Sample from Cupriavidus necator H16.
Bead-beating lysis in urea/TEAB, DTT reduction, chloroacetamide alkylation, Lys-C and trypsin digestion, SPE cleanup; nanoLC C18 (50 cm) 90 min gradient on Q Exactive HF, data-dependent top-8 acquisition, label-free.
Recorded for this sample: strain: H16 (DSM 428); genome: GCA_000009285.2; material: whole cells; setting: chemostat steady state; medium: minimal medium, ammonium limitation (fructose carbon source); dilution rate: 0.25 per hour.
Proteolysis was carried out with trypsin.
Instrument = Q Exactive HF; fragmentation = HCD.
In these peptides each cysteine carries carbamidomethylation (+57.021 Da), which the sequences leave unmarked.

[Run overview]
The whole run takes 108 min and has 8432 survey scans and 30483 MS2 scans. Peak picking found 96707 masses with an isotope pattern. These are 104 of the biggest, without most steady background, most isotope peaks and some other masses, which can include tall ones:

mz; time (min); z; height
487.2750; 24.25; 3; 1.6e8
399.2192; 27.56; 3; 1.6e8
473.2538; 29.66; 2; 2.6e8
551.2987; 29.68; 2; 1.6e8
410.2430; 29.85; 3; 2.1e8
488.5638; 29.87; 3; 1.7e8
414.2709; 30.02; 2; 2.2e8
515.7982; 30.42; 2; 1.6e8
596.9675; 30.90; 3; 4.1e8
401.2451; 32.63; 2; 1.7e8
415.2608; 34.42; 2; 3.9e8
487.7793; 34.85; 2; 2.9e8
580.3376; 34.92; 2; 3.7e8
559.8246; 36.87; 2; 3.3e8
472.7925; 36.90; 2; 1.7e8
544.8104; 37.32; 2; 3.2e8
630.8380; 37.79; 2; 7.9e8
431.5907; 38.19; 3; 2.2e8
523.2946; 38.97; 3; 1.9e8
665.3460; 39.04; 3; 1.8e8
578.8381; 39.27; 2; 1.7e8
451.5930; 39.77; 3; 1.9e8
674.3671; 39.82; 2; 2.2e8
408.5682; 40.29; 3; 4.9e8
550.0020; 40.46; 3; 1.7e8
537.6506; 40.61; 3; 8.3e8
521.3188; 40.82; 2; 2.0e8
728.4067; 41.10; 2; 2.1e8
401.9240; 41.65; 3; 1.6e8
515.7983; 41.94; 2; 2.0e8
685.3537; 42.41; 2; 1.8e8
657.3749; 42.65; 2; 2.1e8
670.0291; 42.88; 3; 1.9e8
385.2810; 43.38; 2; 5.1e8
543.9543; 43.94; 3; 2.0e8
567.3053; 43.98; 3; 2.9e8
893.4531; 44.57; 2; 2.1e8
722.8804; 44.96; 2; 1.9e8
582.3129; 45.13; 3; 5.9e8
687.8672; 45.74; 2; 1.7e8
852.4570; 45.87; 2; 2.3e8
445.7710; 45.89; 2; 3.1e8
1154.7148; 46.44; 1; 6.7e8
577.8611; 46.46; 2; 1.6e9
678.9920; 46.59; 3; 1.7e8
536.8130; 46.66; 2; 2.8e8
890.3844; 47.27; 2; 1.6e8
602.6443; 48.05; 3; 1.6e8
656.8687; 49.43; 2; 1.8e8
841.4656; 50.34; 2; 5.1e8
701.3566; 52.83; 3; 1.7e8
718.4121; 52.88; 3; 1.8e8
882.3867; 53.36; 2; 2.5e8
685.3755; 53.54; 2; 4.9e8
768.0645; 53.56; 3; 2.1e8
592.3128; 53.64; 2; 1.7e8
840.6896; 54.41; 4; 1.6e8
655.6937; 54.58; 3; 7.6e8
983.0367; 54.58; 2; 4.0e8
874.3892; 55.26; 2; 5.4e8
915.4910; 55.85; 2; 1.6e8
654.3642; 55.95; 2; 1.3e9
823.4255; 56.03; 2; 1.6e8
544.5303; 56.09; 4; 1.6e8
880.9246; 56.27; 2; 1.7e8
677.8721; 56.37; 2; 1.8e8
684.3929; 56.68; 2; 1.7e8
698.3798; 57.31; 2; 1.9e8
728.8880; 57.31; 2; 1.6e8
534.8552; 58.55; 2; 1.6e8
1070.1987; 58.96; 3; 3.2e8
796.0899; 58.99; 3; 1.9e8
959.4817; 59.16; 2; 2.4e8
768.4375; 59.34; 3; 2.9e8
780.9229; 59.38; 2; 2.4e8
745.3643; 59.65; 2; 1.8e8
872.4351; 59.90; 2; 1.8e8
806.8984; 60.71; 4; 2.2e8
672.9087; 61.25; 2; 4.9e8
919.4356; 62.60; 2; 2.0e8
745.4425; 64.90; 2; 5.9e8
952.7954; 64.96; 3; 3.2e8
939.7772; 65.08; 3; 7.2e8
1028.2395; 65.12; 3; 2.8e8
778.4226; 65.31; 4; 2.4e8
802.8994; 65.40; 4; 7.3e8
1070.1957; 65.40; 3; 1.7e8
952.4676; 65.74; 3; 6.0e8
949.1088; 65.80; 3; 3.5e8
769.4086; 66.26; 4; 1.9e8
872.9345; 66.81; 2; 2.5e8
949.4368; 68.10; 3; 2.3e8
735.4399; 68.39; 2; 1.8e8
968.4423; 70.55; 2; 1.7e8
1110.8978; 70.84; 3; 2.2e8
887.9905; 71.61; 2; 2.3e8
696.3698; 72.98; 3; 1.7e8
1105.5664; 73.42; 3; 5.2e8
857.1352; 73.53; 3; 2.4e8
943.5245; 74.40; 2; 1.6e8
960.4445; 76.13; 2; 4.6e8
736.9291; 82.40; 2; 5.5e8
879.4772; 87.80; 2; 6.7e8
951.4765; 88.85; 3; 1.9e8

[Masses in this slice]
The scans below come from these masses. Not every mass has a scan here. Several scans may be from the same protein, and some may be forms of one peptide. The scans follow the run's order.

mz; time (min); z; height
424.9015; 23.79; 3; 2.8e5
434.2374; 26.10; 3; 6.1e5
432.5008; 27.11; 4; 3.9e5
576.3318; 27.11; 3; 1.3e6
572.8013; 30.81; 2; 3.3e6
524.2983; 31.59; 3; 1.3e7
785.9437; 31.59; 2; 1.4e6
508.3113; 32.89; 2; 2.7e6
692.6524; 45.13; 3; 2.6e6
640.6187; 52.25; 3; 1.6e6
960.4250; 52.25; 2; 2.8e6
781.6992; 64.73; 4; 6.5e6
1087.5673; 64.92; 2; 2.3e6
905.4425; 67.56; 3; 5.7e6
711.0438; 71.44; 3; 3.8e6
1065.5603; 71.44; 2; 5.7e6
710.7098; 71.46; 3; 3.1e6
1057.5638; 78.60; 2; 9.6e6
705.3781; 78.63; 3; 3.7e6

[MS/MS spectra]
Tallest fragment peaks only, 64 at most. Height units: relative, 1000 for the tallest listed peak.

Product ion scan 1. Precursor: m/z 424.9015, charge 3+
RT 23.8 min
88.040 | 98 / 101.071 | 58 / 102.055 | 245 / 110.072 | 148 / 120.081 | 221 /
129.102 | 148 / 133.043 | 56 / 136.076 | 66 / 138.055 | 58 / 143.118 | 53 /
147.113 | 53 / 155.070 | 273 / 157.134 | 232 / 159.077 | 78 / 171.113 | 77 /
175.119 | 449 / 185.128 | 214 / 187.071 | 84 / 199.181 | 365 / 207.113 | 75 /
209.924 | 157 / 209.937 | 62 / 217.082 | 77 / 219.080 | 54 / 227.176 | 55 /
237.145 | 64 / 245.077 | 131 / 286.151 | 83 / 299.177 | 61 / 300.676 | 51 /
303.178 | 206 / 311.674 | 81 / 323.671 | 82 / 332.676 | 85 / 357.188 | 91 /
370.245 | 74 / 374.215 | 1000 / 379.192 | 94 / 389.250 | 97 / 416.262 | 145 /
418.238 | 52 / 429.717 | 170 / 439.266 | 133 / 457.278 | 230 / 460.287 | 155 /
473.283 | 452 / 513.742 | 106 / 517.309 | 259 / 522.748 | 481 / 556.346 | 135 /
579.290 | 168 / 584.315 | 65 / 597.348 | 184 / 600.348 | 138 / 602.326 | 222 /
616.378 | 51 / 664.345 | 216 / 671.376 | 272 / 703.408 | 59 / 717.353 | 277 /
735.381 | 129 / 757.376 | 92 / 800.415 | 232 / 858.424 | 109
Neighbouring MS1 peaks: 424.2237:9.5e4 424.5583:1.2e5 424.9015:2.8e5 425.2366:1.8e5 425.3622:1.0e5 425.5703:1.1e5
Shortlist:
#1 KAGLSVDEVAQR [0.99]
Peak labels: {"88.040": "Imm-D", "101.071": "Imm-Q", "102.055": "Imm-E", "120.081": "b3-H2O++", "143.118": "GL-CO internal", "171.113": "GL internal", "175.119": "y1", "217.082": "DE-CO internal", "237.145": "y4++", "245.077": "DE internal", "286.151": "y2-NH3", "303.178": "y2", "357.188": "y3-NH3", "370.245": "b4", "374.215": "y3", "439.266": "b5-H2O", "457.278": "b5", "473.283": "y4", "556.346": "b6", "584.315": "y5-H2O", "602.326": "y5", "671.376": "b7", "717.353": "y6", "800.415": "b8"}
Probable second peptide in the scan: ILGETCHATLR/3 at m/z 424.22, with b2 227.176, y3 389.250, y4 460.287, y5 597.348, y6 757.376, y7 858.424

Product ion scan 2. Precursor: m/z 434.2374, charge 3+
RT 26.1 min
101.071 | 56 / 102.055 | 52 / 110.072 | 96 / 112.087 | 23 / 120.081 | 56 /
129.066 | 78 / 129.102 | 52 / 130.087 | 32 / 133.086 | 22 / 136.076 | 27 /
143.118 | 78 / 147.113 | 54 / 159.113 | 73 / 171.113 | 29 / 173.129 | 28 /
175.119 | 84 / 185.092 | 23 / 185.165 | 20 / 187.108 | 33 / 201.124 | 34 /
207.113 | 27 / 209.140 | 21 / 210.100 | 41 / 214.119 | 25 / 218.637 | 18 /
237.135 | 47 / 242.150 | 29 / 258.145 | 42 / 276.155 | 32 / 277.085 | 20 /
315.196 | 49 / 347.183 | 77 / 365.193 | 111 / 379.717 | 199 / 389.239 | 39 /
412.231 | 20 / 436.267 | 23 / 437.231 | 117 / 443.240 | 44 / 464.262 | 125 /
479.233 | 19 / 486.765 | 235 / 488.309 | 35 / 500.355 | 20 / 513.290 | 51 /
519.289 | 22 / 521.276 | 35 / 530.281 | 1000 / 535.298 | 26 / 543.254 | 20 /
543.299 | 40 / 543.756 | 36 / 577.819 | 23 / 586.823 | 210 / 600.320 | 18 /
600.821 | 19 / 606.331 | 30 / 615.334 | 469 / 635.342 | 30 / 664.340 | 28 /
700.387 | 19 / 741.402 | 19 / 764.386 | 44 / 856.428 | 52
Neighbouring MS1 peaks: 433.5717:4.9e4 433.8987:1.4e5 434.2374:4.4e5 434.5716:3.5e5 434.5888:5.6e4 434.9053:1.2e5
Shortlist:
#1 AGLSVDEVAQRR [0.99]
Peak labels: {"101.071": "a2", "102.055": "Imm-E", "112.087": "Imm-R-NH3", "129.066": "b2", "143.118": "GL-CO internal", "159.113": "SV-CO internal", "171.113": "GL internal", "173.129": "LS-CO internal", "175.119": "y1", "187.108": "SV internal", "201.124": "LS internal", "242.150": "b3", "258.145": "GLS internal", "315.196": "y5++", "379.717": "y6++", "437.231": "y7++", "486.765": "y8++", "513.290": "y4-NH3", "521.276": "y9-H2O++", "530.281": "y9++", "577.819": "y10-H2O++", "586.823": "y10++", "606.331": "y11-H2O++", "615.334": "y11++", "741.402": "y6-NH3", "856.428": "y7-NH3"}

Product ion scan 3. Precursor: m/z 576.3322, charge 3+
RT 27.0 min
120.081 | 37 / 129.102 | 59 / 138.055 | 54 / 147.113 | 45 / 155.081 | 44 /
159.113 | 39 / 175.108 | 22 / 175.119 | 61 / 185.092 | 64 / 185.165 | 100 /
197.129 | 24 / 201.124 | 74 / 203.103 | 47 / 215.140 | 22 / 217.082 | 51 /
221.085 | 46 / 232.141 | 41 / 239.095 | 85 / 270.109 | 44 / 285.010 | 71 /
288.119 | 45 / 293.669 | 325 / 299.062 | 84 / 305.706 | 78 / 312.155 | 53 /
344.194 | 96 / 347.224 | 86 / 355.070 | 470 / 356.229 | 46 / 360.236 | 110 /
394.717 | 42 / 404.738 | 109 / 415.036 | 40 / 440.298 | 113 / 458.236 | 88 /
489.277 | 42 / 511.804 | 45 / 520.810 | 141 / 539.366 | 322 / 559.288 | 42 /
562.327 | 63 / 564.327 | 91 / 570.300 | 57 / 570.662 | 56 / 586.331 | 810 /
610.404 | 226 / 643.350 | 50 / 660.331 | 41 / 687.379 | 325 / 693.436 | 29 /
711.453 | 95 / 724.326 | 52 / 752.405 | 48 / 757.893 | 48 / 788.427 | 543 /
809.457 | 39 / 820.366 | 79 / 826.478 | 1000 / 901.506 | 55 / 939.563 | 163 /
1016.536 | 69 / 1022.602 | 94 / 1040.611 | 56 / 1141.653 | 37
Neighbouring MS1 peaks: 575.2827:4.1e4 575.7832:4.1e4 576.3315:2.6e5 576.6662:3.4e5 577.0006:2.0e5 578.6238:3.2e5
Shortlist:
#1 RVIAVATDITTPEGRK [0.99]
Peak labels: {"129.102": "y1-H2O", "147.113": "y1", "175.108": "TT-CO internal", "185.092": "TT-H2O internal", "197.129": "IT-H2O internal", "203.103": "TT internal", "215.140": "IT internal", "217.082": "TD internal", "270.109": "ATD-H2O internal", "288.119": "ATD internal", "293.669": "y5++", "305.706": "b6++", "344.194": "y6++", "347.224": "b7-H2O++", "356.229": "b7++", "360.236": "y3", "394.717": "y7++", "404.738": "b8-H2O++", "440.298": "b4", "489.277": "y4", "511.804": "b10-H2O++", "520.810": "b10++", "539.366": "b5", "562.327": "b11-H2O++", "570.662": "precursor-NH3+++", "586.331": "y5", "610.404": "b6", "687.379": "y6", "693.436": "b7-H2O", "711.453": "b7", "788.427": "y7", "809.457": "b8-NH3", "826.478": "b8", "901.506": "y8", "939.563": "b9", "1016.536": "y9", "1022.602": "b10-H2O", "1040.611": "b10", "1141.653": "b11"}

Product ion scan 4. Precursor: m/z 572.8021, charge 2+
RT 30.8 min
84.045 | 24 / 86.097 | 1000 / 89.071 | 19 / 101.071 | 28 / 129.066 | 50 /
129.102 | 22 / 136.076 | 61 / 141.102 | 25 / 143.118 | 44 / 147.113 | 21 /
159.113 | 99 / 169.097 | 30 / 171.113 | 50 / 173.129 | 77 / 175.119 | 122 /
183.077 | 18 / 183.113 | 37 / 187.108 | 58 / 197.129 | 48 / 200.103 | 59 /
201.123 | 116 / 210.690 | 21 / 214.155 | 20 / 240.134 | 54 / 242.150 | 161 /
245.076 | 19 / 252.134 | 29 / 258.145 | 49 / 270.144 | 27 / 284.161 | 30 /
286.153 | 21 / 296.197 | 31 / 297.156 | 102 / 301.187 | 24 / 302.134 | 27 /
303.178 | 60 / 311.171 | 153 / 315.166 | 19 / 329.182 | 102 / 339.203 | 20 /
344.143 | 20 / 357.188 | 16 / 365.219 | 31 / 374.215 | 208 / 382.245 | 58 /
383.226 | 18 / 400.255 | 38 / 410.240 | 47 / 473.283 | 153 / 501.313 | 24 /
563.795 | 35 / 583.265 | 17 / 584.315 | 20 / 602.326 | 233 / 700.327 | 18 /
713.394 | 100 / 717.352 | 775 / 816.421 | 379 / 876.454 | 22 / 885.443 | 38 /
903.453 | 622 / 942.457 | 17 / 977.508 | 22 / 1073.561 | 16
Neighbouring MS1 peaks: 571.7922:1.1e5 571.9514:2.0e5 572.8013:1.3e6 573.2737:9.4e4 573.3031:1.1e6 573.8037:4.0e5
Relative to scan 1, this peptide measures about 128.09 Da lighter. Shared peaks include that scan's y1, y2, y3, y4, y5 and y6. Moved by the same mass: that scan's b4 to 242.150 (b3 here), b5 to 329.182 (b4 here).
Shortlist:
#1 AGLSVDEVAQR [0.99]
Peak labels: {"84.045": "Imm-E-H2O", "86.097": "Imm-L/I", "101.071": "a2", "129.066": "b2", "143.118": "GL-CO internal", "159.113": "SV-CO internal", "169.097": "SV-H2O internal", "171.113": "GL internal", "173.129": "LS-CO internal", "175.119": "y1", "183.113": "LS-H2O internal", "187.108": "SV internal", "200.103": "AQ internal", "201.123": "LS internal", "214.155": "a3", "240.134": "GLS-H2O internal", "242.150": "b3", "245.076": "DE internal", "258.145": "GLS internal", "286.153": "y2-NH3", "301.187": "a4", "302.134": "SVD internal", "303.178": "y2", "311.171": "b4-H2O", "329.182": "b4", "344.143": "VDE internal", "357.188": "y3-NH3", "374.215": "y3", "410.240": "b5-H2O", "473.283": "y4", "563.795": "precursor-H2O++", "584.315": "y5-H2O", "602.326": "y5", "700.327": "y6-NH3", "717.352": "y6", "816.421": "y7", "885.443": "y8-H2O", "903.453": "y8", "1073.561": "y10"}

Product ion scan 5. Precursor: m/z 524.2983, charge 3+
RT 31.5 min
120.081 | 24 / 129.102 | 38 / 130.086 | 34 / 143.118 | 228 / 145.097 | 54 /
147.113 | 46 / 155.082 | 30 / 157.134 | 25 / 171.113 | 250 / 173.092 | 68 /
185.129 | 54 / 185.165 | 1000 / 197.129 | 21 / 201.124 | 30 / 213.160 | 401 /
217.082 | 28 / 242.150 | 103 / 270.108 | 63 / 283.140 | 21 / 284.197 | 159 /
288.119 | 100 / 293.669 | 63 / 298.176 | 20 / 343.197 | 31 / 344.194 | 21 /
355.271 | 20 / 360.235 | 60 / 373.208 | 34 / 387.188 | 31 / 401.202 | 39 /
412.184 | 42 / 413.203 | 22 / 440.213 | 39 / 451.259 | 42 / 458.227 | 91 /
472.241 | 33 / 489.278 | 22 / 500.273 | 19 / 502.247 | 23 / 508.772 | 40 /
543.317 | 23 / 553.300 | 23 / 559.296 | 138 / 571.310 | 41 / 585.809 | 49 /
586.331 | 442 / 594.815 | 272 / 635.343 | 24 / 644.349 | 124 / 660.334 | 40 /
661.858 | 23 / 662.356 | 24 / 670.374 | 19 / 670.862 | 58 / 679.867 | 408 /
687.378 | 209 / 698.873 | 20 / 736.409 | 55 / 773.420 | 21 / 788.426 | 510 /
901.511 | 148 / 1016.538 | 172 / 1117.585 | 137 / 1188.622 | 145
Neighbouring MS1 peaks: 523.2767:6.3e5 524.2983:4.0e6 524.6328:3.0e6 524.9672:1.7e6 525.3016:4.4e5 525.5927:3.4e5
Against scan 3, the neutral mass is about 156.10 Da lighter. Recurring here: that scan's y4, y5, y5++, y6, y6++, y7, y8 and y9. Shifted by that mass: scan 3's b4 to 284.197 (b3 here), b8 to 670.374 (b7 here).
Shortlist:
#1 VIAVATDITTPEGRK [0.99]
Peak labels: {"129.102": "y1-H2O", "130.086": "y1-NH3", "143.118": "AV-CO internal", "145.097": "AT-CO internal", "147.113": "y1", "155.082": "AT-H2O internal", "157.134": "IA-CO internal", "171.113": "AV internal", "173.092": "AT internal", "185.129": "IA internal", "185.165": "a2", "213.160": "b2", "217.082": "TD internal", "242.150": "AVA internal", "270.108": "ATD-H2O internal", "284.197": "b3", "288.119": "ATD internal", "293.669": "y5++", "343.197": "AVAT internal", "344.194": "y6++", "360.235": "y3", "387.188": "VATD internal", "401.202": "ATDI internal", "451.259": "y8++", "489.278": "y4", "508.772": "y9++", "559.296": "y10++", "585.809": "y11-H2O++", "586.331": "y5", "594.815": "y11++", "635.343": "y12-H2O++", "644.349": "y12++", "670.374": "b7", "670.862": "y13-H2O++", "679.867": "y13++", "687.378": "y6", "736.409": "y14++", "788.426": "y7", "901.511": "y8", "1016.538": "y9", "1117.585": "y10", "1188.622": "y11"}

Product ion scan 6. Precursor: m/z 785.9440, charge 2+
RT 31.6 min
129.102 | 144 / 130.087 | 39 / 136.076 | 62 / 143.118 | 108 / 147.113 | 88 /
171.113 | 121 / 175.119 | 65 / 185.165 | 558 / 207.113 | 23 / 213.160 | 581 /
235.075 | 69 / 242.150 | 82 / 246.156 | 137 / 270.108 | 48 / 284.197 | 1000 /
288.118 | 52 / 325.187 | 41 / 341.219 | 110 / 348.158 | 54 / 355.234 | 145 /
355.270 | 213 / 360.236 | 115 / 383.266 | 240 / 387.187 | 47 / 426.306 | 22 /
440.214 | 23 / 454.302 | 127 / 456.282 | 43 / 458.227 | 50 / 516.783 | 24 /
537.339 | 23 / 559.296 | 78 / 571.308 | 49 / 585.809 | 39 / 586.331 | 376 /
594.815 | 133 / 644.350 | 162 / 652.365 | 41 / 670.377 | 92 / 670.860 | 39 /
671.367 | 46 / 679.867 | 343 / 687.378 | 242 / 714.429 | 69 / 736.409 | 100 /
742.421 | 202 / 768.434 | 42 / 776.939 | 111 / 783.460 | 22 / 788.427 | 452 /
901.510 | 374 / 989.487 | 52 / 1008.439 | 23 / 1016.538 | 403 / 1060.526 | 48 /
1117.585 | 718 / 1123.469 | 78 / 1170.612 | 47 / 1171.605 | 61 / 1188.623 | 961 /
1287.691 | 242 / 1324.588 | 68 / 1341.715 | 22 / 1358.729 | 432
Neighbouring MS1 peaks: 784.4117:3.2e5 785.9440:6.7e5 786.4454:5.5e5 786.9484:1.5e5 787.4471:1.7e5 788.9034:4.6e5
The same neutral mass as scan 5, in a different charge state and at about the same time. Shared peaks include that scan's y9, y10, y10++, y11, y11++, y12++, y13++ and y14++.
Shortlist:
#1 VIAVATDITTPEGRK [0.99]
Peak labels: {"129.102": "y1-H2O", "130.087": "y1-NH3", "143.118": "AV-CO internal", "147.113": "y1", "171.113": "AV internal", "185.165": "a2", "213.160": "b2", "242.150": "AVA internal", "270.108": "ATD-H2O internal", "284.197": "b3", "288.118": "ATD internal", "355.234": "IAVA internal", "355.270": "a4", "360.236": "y3", "383.266": "b4", "387.187": "VATD internal", "426.306": "a5", "454.302": "b5", "537.339": "b6-H2O", "559.296": "y10++", "585.809": "y11-H2O++", "586.331": "y5", "594.815": "y11++", "644.350": "y12++", "652.365": "b7-H2O", "670.377": "b7", "670.860": "y13-H2O++", "671.367": "y13-H2O++ 13C", "679.867": "y13++", "687.378": "y6", "736.409": "y14++", "776.939": "precursor-H2O++", "783.460": "b8", "788.427": "y7", "901.510": "y8", "1016.538": "y9", "1117.585": "y10", "1170.612": "y11-H2O", "1171.605": "y11-NH3", "1188.623": "y11", "1287.691": "y12", "1358.729": "y13"}

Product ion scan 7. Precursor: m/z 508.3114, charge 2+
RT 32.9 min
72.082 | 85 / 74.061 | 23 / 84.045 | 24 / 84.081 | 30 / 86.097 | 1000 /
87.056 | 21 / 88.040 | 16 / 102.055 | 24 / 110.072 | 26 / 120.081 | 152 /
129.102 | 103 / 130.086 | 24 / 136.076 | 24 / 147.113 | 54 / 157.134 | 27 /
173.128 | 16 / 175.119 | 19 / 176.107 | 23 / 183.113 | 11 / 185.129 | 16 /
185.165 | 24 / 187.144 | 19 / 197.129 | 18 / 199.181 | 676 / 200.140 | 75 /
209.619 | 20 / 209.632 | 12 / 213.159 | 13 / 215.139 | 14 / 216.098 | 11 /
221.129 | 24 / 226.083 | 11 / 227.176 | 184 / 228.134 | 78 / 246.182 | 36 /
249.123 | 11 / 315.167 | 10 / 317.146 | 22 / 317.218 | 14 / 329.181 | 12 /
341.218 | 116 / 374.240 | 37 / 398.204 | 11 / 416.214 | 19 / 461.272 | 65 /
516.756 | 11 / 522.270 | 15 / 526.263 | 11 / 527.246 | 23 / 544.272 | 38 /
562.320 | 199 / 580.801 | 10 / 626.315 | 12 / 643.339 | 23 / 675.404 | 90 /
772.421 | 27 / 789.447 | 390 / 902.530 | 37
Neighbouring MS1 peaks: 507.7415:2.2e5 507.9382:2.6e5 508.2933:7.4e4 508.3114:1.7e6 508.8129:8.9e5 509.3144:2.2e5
Shortlist:
#1 IINITSGAVK [0.99]
Peak labels: {"72.082": "Imm-V", "74.061": "Imm-T", "84.081": "Imm-K-NH3", "86.097": "Imm-L/I", "87.056": "Imm-N", "129.102": "y1-H2O", "130.086": "y1-NH3", "147.113": "y1", "187.144": "IT-CO internal", "197.129": "IT-H2O internal", "199.181": "a2", "200.140": "IN-CO internal", "215.139": "IT internal", "216.098": "SGA internal", "227.176": "b2", "228.134": "IN internal", "246.182": "y2", "315.167": "SGAV internal", "317.146": "TSGA internal", "317.218": "y3", "329.181": "NIT internal", "341.218": "b3", "374.240": "y4", "416.214": "NITS internal", "461.272": "y5", "562.320": "y6", "675.404": "y7", "772.421": "y8-NH3", "789.447": "y8", "902.530": "y9"}

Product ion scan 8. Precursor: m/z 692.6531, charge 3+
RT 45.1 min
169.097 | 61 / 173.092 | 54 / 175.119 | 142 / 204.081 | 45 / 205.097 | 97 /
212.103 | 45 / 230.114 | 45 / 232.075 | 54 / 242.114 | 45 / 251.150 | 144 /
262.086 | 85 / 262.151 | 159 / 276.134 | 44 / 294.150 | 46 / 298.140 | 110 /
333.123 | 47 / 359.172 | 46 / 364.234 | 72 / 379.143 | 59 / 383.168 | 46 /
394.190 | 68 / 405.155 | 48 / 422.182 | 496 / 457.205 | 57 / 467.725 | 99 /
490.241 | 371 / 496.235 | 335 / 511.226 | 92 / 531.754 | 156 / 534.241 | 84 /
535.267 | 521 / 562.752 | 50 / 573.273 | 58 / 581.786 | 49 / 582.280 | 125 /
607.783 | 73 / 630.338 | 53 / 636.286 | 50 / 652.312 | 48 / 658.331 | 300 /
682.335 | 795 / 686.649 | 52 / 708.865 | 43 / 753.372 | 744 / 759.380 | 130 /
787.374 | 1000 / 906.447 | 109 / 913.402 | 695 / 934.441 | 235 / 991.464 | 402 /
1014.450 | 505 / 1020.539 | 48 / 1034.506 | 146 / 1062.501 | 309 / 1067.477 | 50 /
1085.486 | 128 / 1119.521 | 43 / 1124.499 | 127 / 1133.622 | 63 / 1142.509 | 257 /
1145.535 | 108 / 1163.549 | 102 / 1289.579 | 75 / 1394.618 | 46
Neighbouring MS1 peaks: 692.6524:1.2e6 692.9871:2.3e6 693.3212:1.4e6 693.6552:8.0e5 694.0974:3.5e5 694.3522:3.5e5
Shortlist:
#1 RFGEPAEFGATCAFLCSR [0.99]
Peak labels: {"169.097": "PA internal", "173.092": "AT internal", "175.119": "y1", "204.081": "CA-CO internal", "205.097": "FG internal", "212.103": "GAT-H2O internal", "230.114": "GAT internal", "232.075": "CA internal", "262.086": "TC internal", "262.151": "y2", "276.134": "FGA internal", "294.150": "b5++", "298.140": "EPA internal", "333.123": "ATC internal", "379.143": "CAF internal", "394.190": "b7++", "405.155": "y3-NH3", "422.182": "y3", "457.205": "y7++", "467.725": "b8++", "490.241": "b4", "496.235": "b9++", "531.754": "b10++", "534.241": "y9-H2O++", "535.267": "y4", "562.752": "y10-H2O++", "573.273": "b11-H2O++", "582.280": "b11++", "630.338": "a6", "636.286": "y11-H2O++", "658.331": "b6", "682.335": "y5", "686.649": "precursor-H2O+++", "753.372": "y6", "759.380": "a7", "787.374": "b7", "906.447": "a8", "913.402": "y7", "934.441": "b8", "991.464": "b9", "1014.450": "y8", "1034.506": "a10", "1062.501": "b10", "1067.477": "y9-H2O", "1085.486": "y9", "1124.499": "y10-H2O", "1142.509": "y10", "1145.535": "b11-H2O", "1163.549": "b11", "1289.579": "y11", "1394.618": "b13"}

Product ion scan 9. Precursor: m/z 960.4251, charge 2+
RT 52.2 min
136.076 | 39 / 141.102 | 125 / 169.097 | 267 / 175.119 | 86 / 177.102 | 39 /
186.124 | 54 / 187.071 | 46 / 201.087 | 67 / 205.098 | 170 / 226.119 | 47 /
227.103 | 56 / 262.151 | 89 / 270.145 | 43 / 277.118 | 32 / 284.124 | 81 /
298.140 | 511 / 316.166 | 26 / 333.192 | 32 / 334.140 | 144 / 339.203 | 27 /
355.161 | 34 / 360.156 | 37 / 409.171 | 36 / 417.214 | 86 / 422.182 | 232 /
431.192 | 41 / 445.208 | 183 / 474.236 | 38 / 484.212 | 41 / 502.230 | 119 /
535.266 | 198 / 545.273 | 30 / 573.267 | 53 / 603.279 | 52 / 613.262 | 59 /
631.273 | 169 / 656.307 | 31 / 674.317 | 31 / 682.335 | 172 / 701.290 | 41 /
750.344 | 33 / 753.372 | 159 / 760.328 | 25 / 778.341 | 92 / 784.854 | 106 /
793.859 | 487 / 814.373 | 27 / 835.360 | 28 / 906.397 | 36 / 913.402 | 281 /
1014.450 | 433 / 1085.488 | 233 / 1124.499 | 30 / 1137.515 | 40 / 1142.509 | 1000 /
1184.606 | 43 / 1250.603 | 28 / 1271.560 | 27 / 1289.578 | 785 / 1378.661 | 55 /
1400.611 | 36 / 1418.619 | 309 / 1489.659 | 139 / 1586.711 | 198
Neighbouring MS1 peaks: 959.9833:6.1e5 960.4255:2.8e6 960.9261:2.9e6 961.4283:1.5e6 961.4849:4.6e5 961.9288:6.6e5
Compared with scan 8, the neutral mass is about 156.10 Da lighter. Recurring here: scan 8's y4, y5, y6, y7, y8, y9, y10 and y11. Moved by the same mass: scan 8's b4 to 334.140 (b3 here), b6 to 502.230 (b5 here), b7 to 631.273 (b6 here), b8 to 778.341 (b7 here), b9 to 835.360 (b8 here).
Shortlist:
#1 FGEPAEFGATCAFLCSR [0.99]
Peak labels: {"141.102": "PA-CO internal", "169.097": "PA internal", "175.119": "y1", "177.102": "a2", "187.071": "GE internal", "201.087": "AE internal", "205.098": "b2", "227.103": "EP internal", "262.151": "y2", "277.118": "EF internal", "284.124": "GEP internal", "298.140": "EPA internal", "334.140": "b3", "355.161": "GEPA internal", "422.182": "y3", "431.192": "b4", "445.208": "PAEF internal", "474.236": "a5", "502.230": "b5", "535.266": "y4", "573.267": "PAEFGA internal", "603.279": "a6", "613.262": "b6-H2O", "631.273": "b6", "682.335": "y5", "750.344": "a7", "753.372": "y6", "760.328": "b7-H2O", "778.341": "b7", "784.854": "y14-H2O++", "793.859": "y14++", "835.360": "b8", "906.397": "b9", "913.402": "y7", "1014.450": "y8", "1085.488": "y9", "1124.499": "y10-H2O", "1142.509": "y10", "1271.560": "y11-H2O", "1289.578": "y11", "1400.611": "y12-H2O", "1418.619": "y12", "1489.659": "y13", "1586.711": "y14"}

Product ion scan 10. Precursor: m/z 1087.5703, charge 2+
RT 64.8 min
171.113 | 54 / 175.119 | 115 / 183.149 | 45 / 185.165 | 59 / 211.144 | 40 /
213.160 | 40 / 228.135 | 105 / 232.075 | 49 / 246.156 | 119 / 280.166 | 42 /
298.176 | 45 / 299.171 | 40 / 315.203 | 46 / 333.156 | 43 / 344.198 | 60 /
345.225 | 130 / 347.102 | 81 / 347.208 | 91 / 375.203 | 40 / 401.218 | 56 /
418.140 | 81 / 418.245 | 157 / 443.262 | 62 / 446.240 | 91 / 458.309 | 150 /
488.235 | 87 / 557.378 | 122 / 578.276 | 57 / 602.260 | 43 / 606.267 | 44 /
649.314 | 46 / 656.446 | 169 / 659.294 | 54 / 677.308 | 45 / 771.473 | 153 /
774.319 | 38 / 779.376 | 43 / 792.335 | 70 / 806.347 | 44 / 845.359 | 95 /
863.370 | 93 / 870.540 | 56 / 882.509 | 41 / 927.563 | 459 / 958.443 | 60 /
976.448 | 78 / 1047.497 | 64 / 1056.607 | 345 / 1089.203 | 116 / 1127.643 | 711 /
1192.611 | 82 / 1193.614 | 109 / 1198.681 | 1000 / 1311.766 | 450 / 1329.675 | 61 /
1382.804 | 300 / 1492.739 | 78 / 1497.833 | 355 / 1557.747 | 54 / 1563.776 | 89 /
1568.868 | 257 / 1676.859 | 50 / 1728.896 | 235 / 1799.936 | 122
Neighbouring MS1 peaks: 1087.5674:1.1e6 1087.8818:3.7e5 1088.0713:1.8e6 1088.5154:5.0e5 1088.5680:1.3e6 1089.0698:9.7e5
Shortlist:
#1 GLGFACADALAAEGVDVVIVAR [0.99]
Peak labels: {"171.113": "b2", "175.119": "y1", "185.165": "VI-CO internal", "213.160": "VI internal", "228.135": "b3", "232.075": "AC internal", "246.156": "y2", "345.225": "y3", "347.102": "CAD internal", "347.208": "a4", "375.203": "b4", "418.140": "ACAD internal", "418.245": "a5", "446.240": "b5", "458.309": "y4", "557.378": "y5", "578.276": "a6", "606.267": "b6", "649.314": "a7", "656.446": "y6", "659.294": "b7-H2O", "677.308": "b7", "771.473": "y7", "774.319": "b8-H2O", "792.335": "b8", "845.359": "b9-H2O", "863.370": "b9", "870.540": "y8", "927.563": "y9", "958.443": "b10-H2O", "976.448": "b10", "1047.497": "b11", "1056.607": "y10", "1127.643": "y11", "1198.681": "y12", "1311.766": "y13", "1382.804": "y14", "1497.833": "y15", "1568.868": "y16", "1728.896": "y17", "1799.936": "y18"}

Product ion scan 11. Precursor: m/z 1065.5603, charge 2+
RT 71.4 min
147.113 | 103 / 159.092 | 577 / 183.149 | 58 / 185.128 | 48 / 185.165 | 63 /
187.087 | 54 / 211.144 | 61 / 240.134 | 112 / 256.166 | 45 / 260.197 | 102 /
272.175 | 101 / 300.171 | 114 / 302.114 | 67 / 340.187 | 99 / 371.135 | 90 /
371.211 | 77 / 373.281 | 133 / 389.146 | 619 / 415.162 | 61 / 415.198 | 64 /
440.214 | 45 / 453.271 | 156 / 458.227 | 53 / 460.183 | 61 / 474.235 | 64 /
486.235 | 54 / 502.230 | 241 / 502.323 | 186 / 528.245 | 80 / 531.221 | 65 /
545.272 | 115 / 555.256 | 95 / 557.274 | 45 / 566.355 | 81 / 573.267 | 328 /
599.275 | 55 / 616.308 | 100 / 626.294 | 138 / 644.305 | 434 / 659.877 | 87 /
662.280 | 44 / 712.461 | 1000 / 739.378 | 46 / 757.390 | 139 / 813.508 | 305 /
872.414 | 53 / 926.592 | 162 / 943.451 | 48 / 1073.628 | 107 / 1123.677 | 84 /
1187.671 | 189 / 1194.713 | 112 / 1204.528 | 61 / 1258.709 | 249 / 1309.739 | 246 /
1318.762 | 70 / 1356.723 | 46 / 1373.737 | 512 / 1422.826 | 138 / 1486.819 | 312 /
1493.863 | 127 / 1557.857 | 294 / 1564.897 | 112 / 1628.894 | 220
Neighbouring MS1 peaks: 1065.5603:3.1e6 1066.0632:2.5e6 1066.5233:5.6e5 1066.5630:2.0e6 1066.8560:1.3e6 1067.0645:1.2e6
Shortlist:
#1 SDWLAALDANM[Oxidation]LTPIELIK [0.99]
Peak labels: {"147.113": "y1", "159.092": "Imm-W", "183.149": "PI-CO internal", "185.128": "LA internal", "211.144": "PI internal", "256.166": "LAA internal", "260.197": "y2", "272.175": "WL-CO internal", "300.171": "WL internal", "302.114": "DW internal", "340.187": "PIE internal", "371.135": "b3-H2O", "373.281": "y3", "389.146": "b3", "415.198": "DWL internal", "453.271": "PIEL internal", "474.235": "a4", "486.235": "DWLA internal", "502.230": "b4", "502.323": "y4", "545.272": "a5", "555.256": "b5-H2O", "566.355": "PIELI internal", "573.267": "b5", "616.308": "a6", "626.294": "b6-H2O", "644.305": "b6", "712.461": "y6", "739.378": "b7-H2O", "757.390": "b7", "813.508": "y7", "872.414": "b8", "926.592": "y8", "943.451": "b9", "1073.628": "y9", "1123.677": "y10-CH4SO", "1187.671": "y10", "1194.713": "y11-CH4SO", "1204.528": "b11", "1258.709": "y11", "1309.739": "y12-CH4SO", "1373.737": "y12", "1422.826": "y13-CH4SO", "1486.819": "y13", "1493.863": "y14-CH4SO", "1557.857": "y14", "1564.897": "y15-CH4SO", "1628.894": "y15"}

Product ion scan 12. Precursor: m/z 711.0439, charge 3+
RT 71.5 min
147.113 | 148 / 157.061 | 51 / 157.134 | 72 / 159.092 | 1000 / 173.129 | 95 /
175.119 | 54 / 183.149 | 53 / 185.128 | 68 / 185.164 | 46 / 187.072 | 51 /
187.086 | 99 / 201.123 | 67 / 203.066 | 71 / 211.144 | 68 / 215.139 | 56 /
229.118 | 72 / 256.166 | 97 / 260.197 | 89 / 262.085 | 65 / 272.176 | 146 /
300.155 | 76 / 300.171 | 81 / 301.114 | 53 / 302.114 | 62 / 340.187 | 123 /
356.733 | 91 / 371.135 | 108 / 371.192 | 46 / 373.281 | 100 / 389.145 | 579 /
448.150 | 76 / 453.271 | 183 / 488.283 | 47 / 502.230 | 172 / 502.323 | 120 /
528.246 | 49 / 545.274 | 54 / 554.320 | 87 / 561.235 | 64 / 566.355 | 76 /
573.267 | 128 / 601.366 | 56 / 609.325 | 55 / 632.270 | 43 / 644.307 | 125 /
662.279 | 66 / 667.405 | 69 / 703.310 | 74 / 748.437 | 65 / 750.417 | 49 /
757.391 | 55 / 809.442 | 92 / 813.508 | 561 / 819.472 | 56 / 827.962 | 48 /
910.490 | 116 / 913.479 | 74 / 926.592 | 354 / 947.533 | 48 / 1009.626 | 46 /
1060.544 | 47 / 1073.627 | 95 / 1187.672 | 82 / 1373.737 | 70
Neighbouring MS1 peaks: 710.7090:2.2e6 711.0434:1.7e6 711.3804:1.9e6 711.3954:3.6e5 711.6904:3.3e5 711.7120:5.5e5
Shortlist:
#1 SDWLAALDANM[Oxidation]LTPIELIK via the M+1 peak [0.99]
Peak labels: {"147.113": "y1", "157.134": "LA-CO internal", "159.092": "Imm-W", "183.149": "PI-CO internal", "185.128": "LA internal", "187.072": "DA internal", "201.123": "LD-CO internal", "203.066": "b2", "211.144": "PI internal", "215.139": "LT internal", "229.118": "LD internal", "256.166": "LAA internal", "260.197": "y2", "262.085": "NM[Oxidation] internal", "272.176": "WL-CO internal", "300.155": "ALD internal", "300.171": "WL internal", "301.114": "DAN internal", "302.114": "DW internal", "340.187": "PIE internal", "356.733": "y6++", "371.135": "b3-H2O", "371.192": "AALD internal", "373.281": "y3", "389.145": "b3", "448.150": "DANM[Oxidation] internal", "453.271": "PIEL internal", "502.230": "b4", "502.323": "y4", "545.274": "a5", "566.355": "PIELI internal", "573.267": "b5", "644.307": "b6", "757.391": "b7", "813.508": "y7", "926.592": "y8", "1009.626": "y9-CH4SO", "1073.627": "y9", "1187.672": "y10", "1373.737": "y12"}

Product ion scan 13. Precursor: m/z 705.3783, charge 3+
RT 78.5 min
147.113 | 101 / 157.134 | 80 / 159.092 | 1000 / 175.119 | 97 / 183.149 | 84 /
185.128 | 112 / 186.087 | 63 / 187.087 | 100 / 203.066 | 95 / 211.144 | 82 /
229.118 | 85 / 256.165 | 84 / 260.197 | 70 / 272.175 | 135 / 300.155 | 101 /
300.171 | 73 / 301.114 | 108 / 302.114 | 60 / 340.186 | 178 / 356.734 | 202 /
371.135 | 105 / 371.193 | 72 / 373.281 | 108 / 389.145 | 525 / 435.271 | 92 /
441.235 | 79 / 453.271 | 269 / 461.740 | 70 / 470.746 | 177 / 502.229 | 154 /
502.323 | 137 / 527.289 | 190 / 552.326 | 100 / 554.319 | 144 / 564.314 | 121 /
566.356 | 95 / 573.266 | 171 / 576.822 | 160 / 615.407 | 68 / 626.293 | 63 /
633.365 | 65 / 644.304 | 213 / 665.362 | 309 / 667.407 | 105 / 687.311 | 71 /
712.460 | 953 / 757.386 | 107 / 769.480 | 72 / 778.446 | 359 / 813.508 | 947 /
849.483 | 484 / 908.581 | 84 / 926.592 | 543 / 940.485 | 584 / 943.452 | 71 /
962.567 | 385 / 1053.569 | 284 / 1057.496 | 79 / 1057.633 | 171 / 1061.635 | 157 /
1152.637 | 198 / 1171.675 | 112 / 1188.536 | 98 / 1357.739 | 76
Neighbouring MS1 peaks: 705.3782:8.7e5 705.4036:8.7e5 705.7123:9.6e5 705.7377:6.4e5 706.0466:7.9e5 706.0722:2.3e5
Compared with scan 11, the neutral mass is about 15.99 Da lighter. Recurring here: that scan's b9, y1, y2, y3, y4, y6, y7 and y8. Moved by the same mass: scan 11's b11 to 1188.536, y9 to 1057.633, y10 to 1171.675, y12 to 1357.739.
Shortlist:
#1 SDWLAALDANMLTPIELIK [0.99]
Peak labels: {"147.113": "y1", "157.134": "LA-CO internal", "159.092": "Imm-W", "183.149": "PI-CO internal", "185.128": "LA internal", "186.087": "AN internal", "203.066": "b2", "211.144": "PI internal", "229.118": "LD internal", "256.165": "LAA internal", "260.197": "y2", "272.175": "WL-CO internal", "300.155": "ALD internal", "300.171": "WL internal", "301.114": "DAN internal", "302.114": "DW internal", "340.186": "PIE internal", "356.734": "y6++", "371.135": "b3-H2O", "371.193": "AALD internal", "373.281": "y3", "389.145": "b3", "441.235": "TPIE internal", "453.271": "PIEL internal", "502.229": "b4", "502.323": "y4", "566.356": "PIELI internal", "573.266": "b5", "615.407": "y5", "626.293": "b6-H2O", "644.304": "b6", "712.460": "y6", "757.386": "b7", "813.508": "y7", "908.581": "y8-H2O", "926.592": "y8", "943.452": "b9", "1057.496": "b10", "1057.633": "y9", "1171.675": "y10", "1188.536": "b11", "1357.739": "y12"}

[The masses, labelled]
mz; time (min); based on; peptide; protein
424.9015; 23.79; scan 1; KAGLSVDEVAQR; Dehydrogenase with different specificities (Related to short-chain alcohol dehydrogenases) (Q0KD44)
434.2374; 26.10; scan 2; AGLSVDEVAQRR; Dehydrogenase with different specificities (Related to short-chain alcohol dehydrogenases) (Q0KD44)
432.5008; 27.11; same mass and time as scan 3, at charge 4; RVIAVATDITTPEGRK; Dehydrogenase with different specificities (Related to short-chain alcohol dehydrogenases) (Q0KD44)
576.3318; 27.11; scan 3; RVIAVATDITTPEGRK; Dehydrogenase with different specificities (Related to short-chain alcohol dehydrogenases) (Q0KD44)
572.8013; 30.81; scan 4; AGLSVDEVAQR; Dehydrogenase with different specificities (Related to short-chain alcohol dehydrogenases) (Q0KD44)
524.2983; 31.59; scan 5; VIAVATDITTPEGRK; Dehydrogenase with different specificities (Related to short-chain alcohol dehydrogenases) (Q0KD44)
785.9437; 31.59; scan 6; VIAVATDITTPEGRK; Dehydrogenase with different specificities (Related to short-chain alcohol dehydrogenases) (Q0KD44)
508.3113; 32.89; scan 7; IINITSGAVK; Dehydrogenase with different specificities (Related to short-chain alcohol dehydrogenases) (Q0KD44)
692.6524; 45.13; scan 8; RFGEPAEFGATCAFLCSR; Dehydrogenase with different specificities (Related to short-chain alcohol dehydrogenases) (Q0KD44)
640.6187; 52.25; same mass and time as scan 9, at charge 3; FGEPAEFGATCAFLCSR; Dehydrogenase with different specificities (Related to short-chain alcohol dehydrogenases) (Q0KD44)
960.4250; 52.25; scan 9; FGEPAEFGATCAFLCSR; Dehydrogenase with different specificities (Related to short-chain alcohol dehydrogenases) (Q0KD44)
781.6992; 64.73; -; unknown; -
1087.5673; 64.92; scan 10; GLGFACADALAAEGVDVVIVAR; Dehydrogenase with different specificities (Related to short-chain alcohol dehydrogenases) (Q0KD44)
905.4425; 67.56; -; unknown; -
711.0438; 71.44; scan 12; SDWLAALDANM[Oxidation]LTPIELIK via the M+1 peak; Dehydrogenase with different specificities (Related to short-chain alcohol dehydrogenases) (Q0KD44)
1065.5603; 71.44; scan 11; SDWLAALDANM[Oxidation]LTPIELIK; Dehydrogenase with different specificities (Related to short-chain alcohol dehydrogenases) (Q0KD44)
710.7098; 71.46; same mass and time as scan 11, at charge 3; SDWLAALDANM[Oxidation]LTPIELIK; Dehydrogenase with different specificities (Related to short-chain alcohol dehydrogenases) (Q0KD44)
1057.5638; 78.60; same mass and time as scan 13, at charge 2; SDWLAALDANMLTPIELIK; Dehydrogenase with different specificities (Related to short-chain alcohol dehydrogenases) (Q0KD44)
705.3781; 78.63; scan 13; SDWLAALDANMLTPIELIK; Dehydrogenase with different specificities (Related to short-chain alcohol dehydrogenases) (Q0KD44)

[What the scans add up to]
- Scans 1, 2, 3, 4, 5, 6, 7, 8, 9, 10, 11, 12 and 13: 10 peptides of Dehydrogenase with different specificities (Related to short-chain alcohol dehydrogenases) (H16_A0931, Q0KD44). These scans cover residues 18-39, 58-73, 106-124, 138-147, 204-216 and 224-241 of its 262 residues.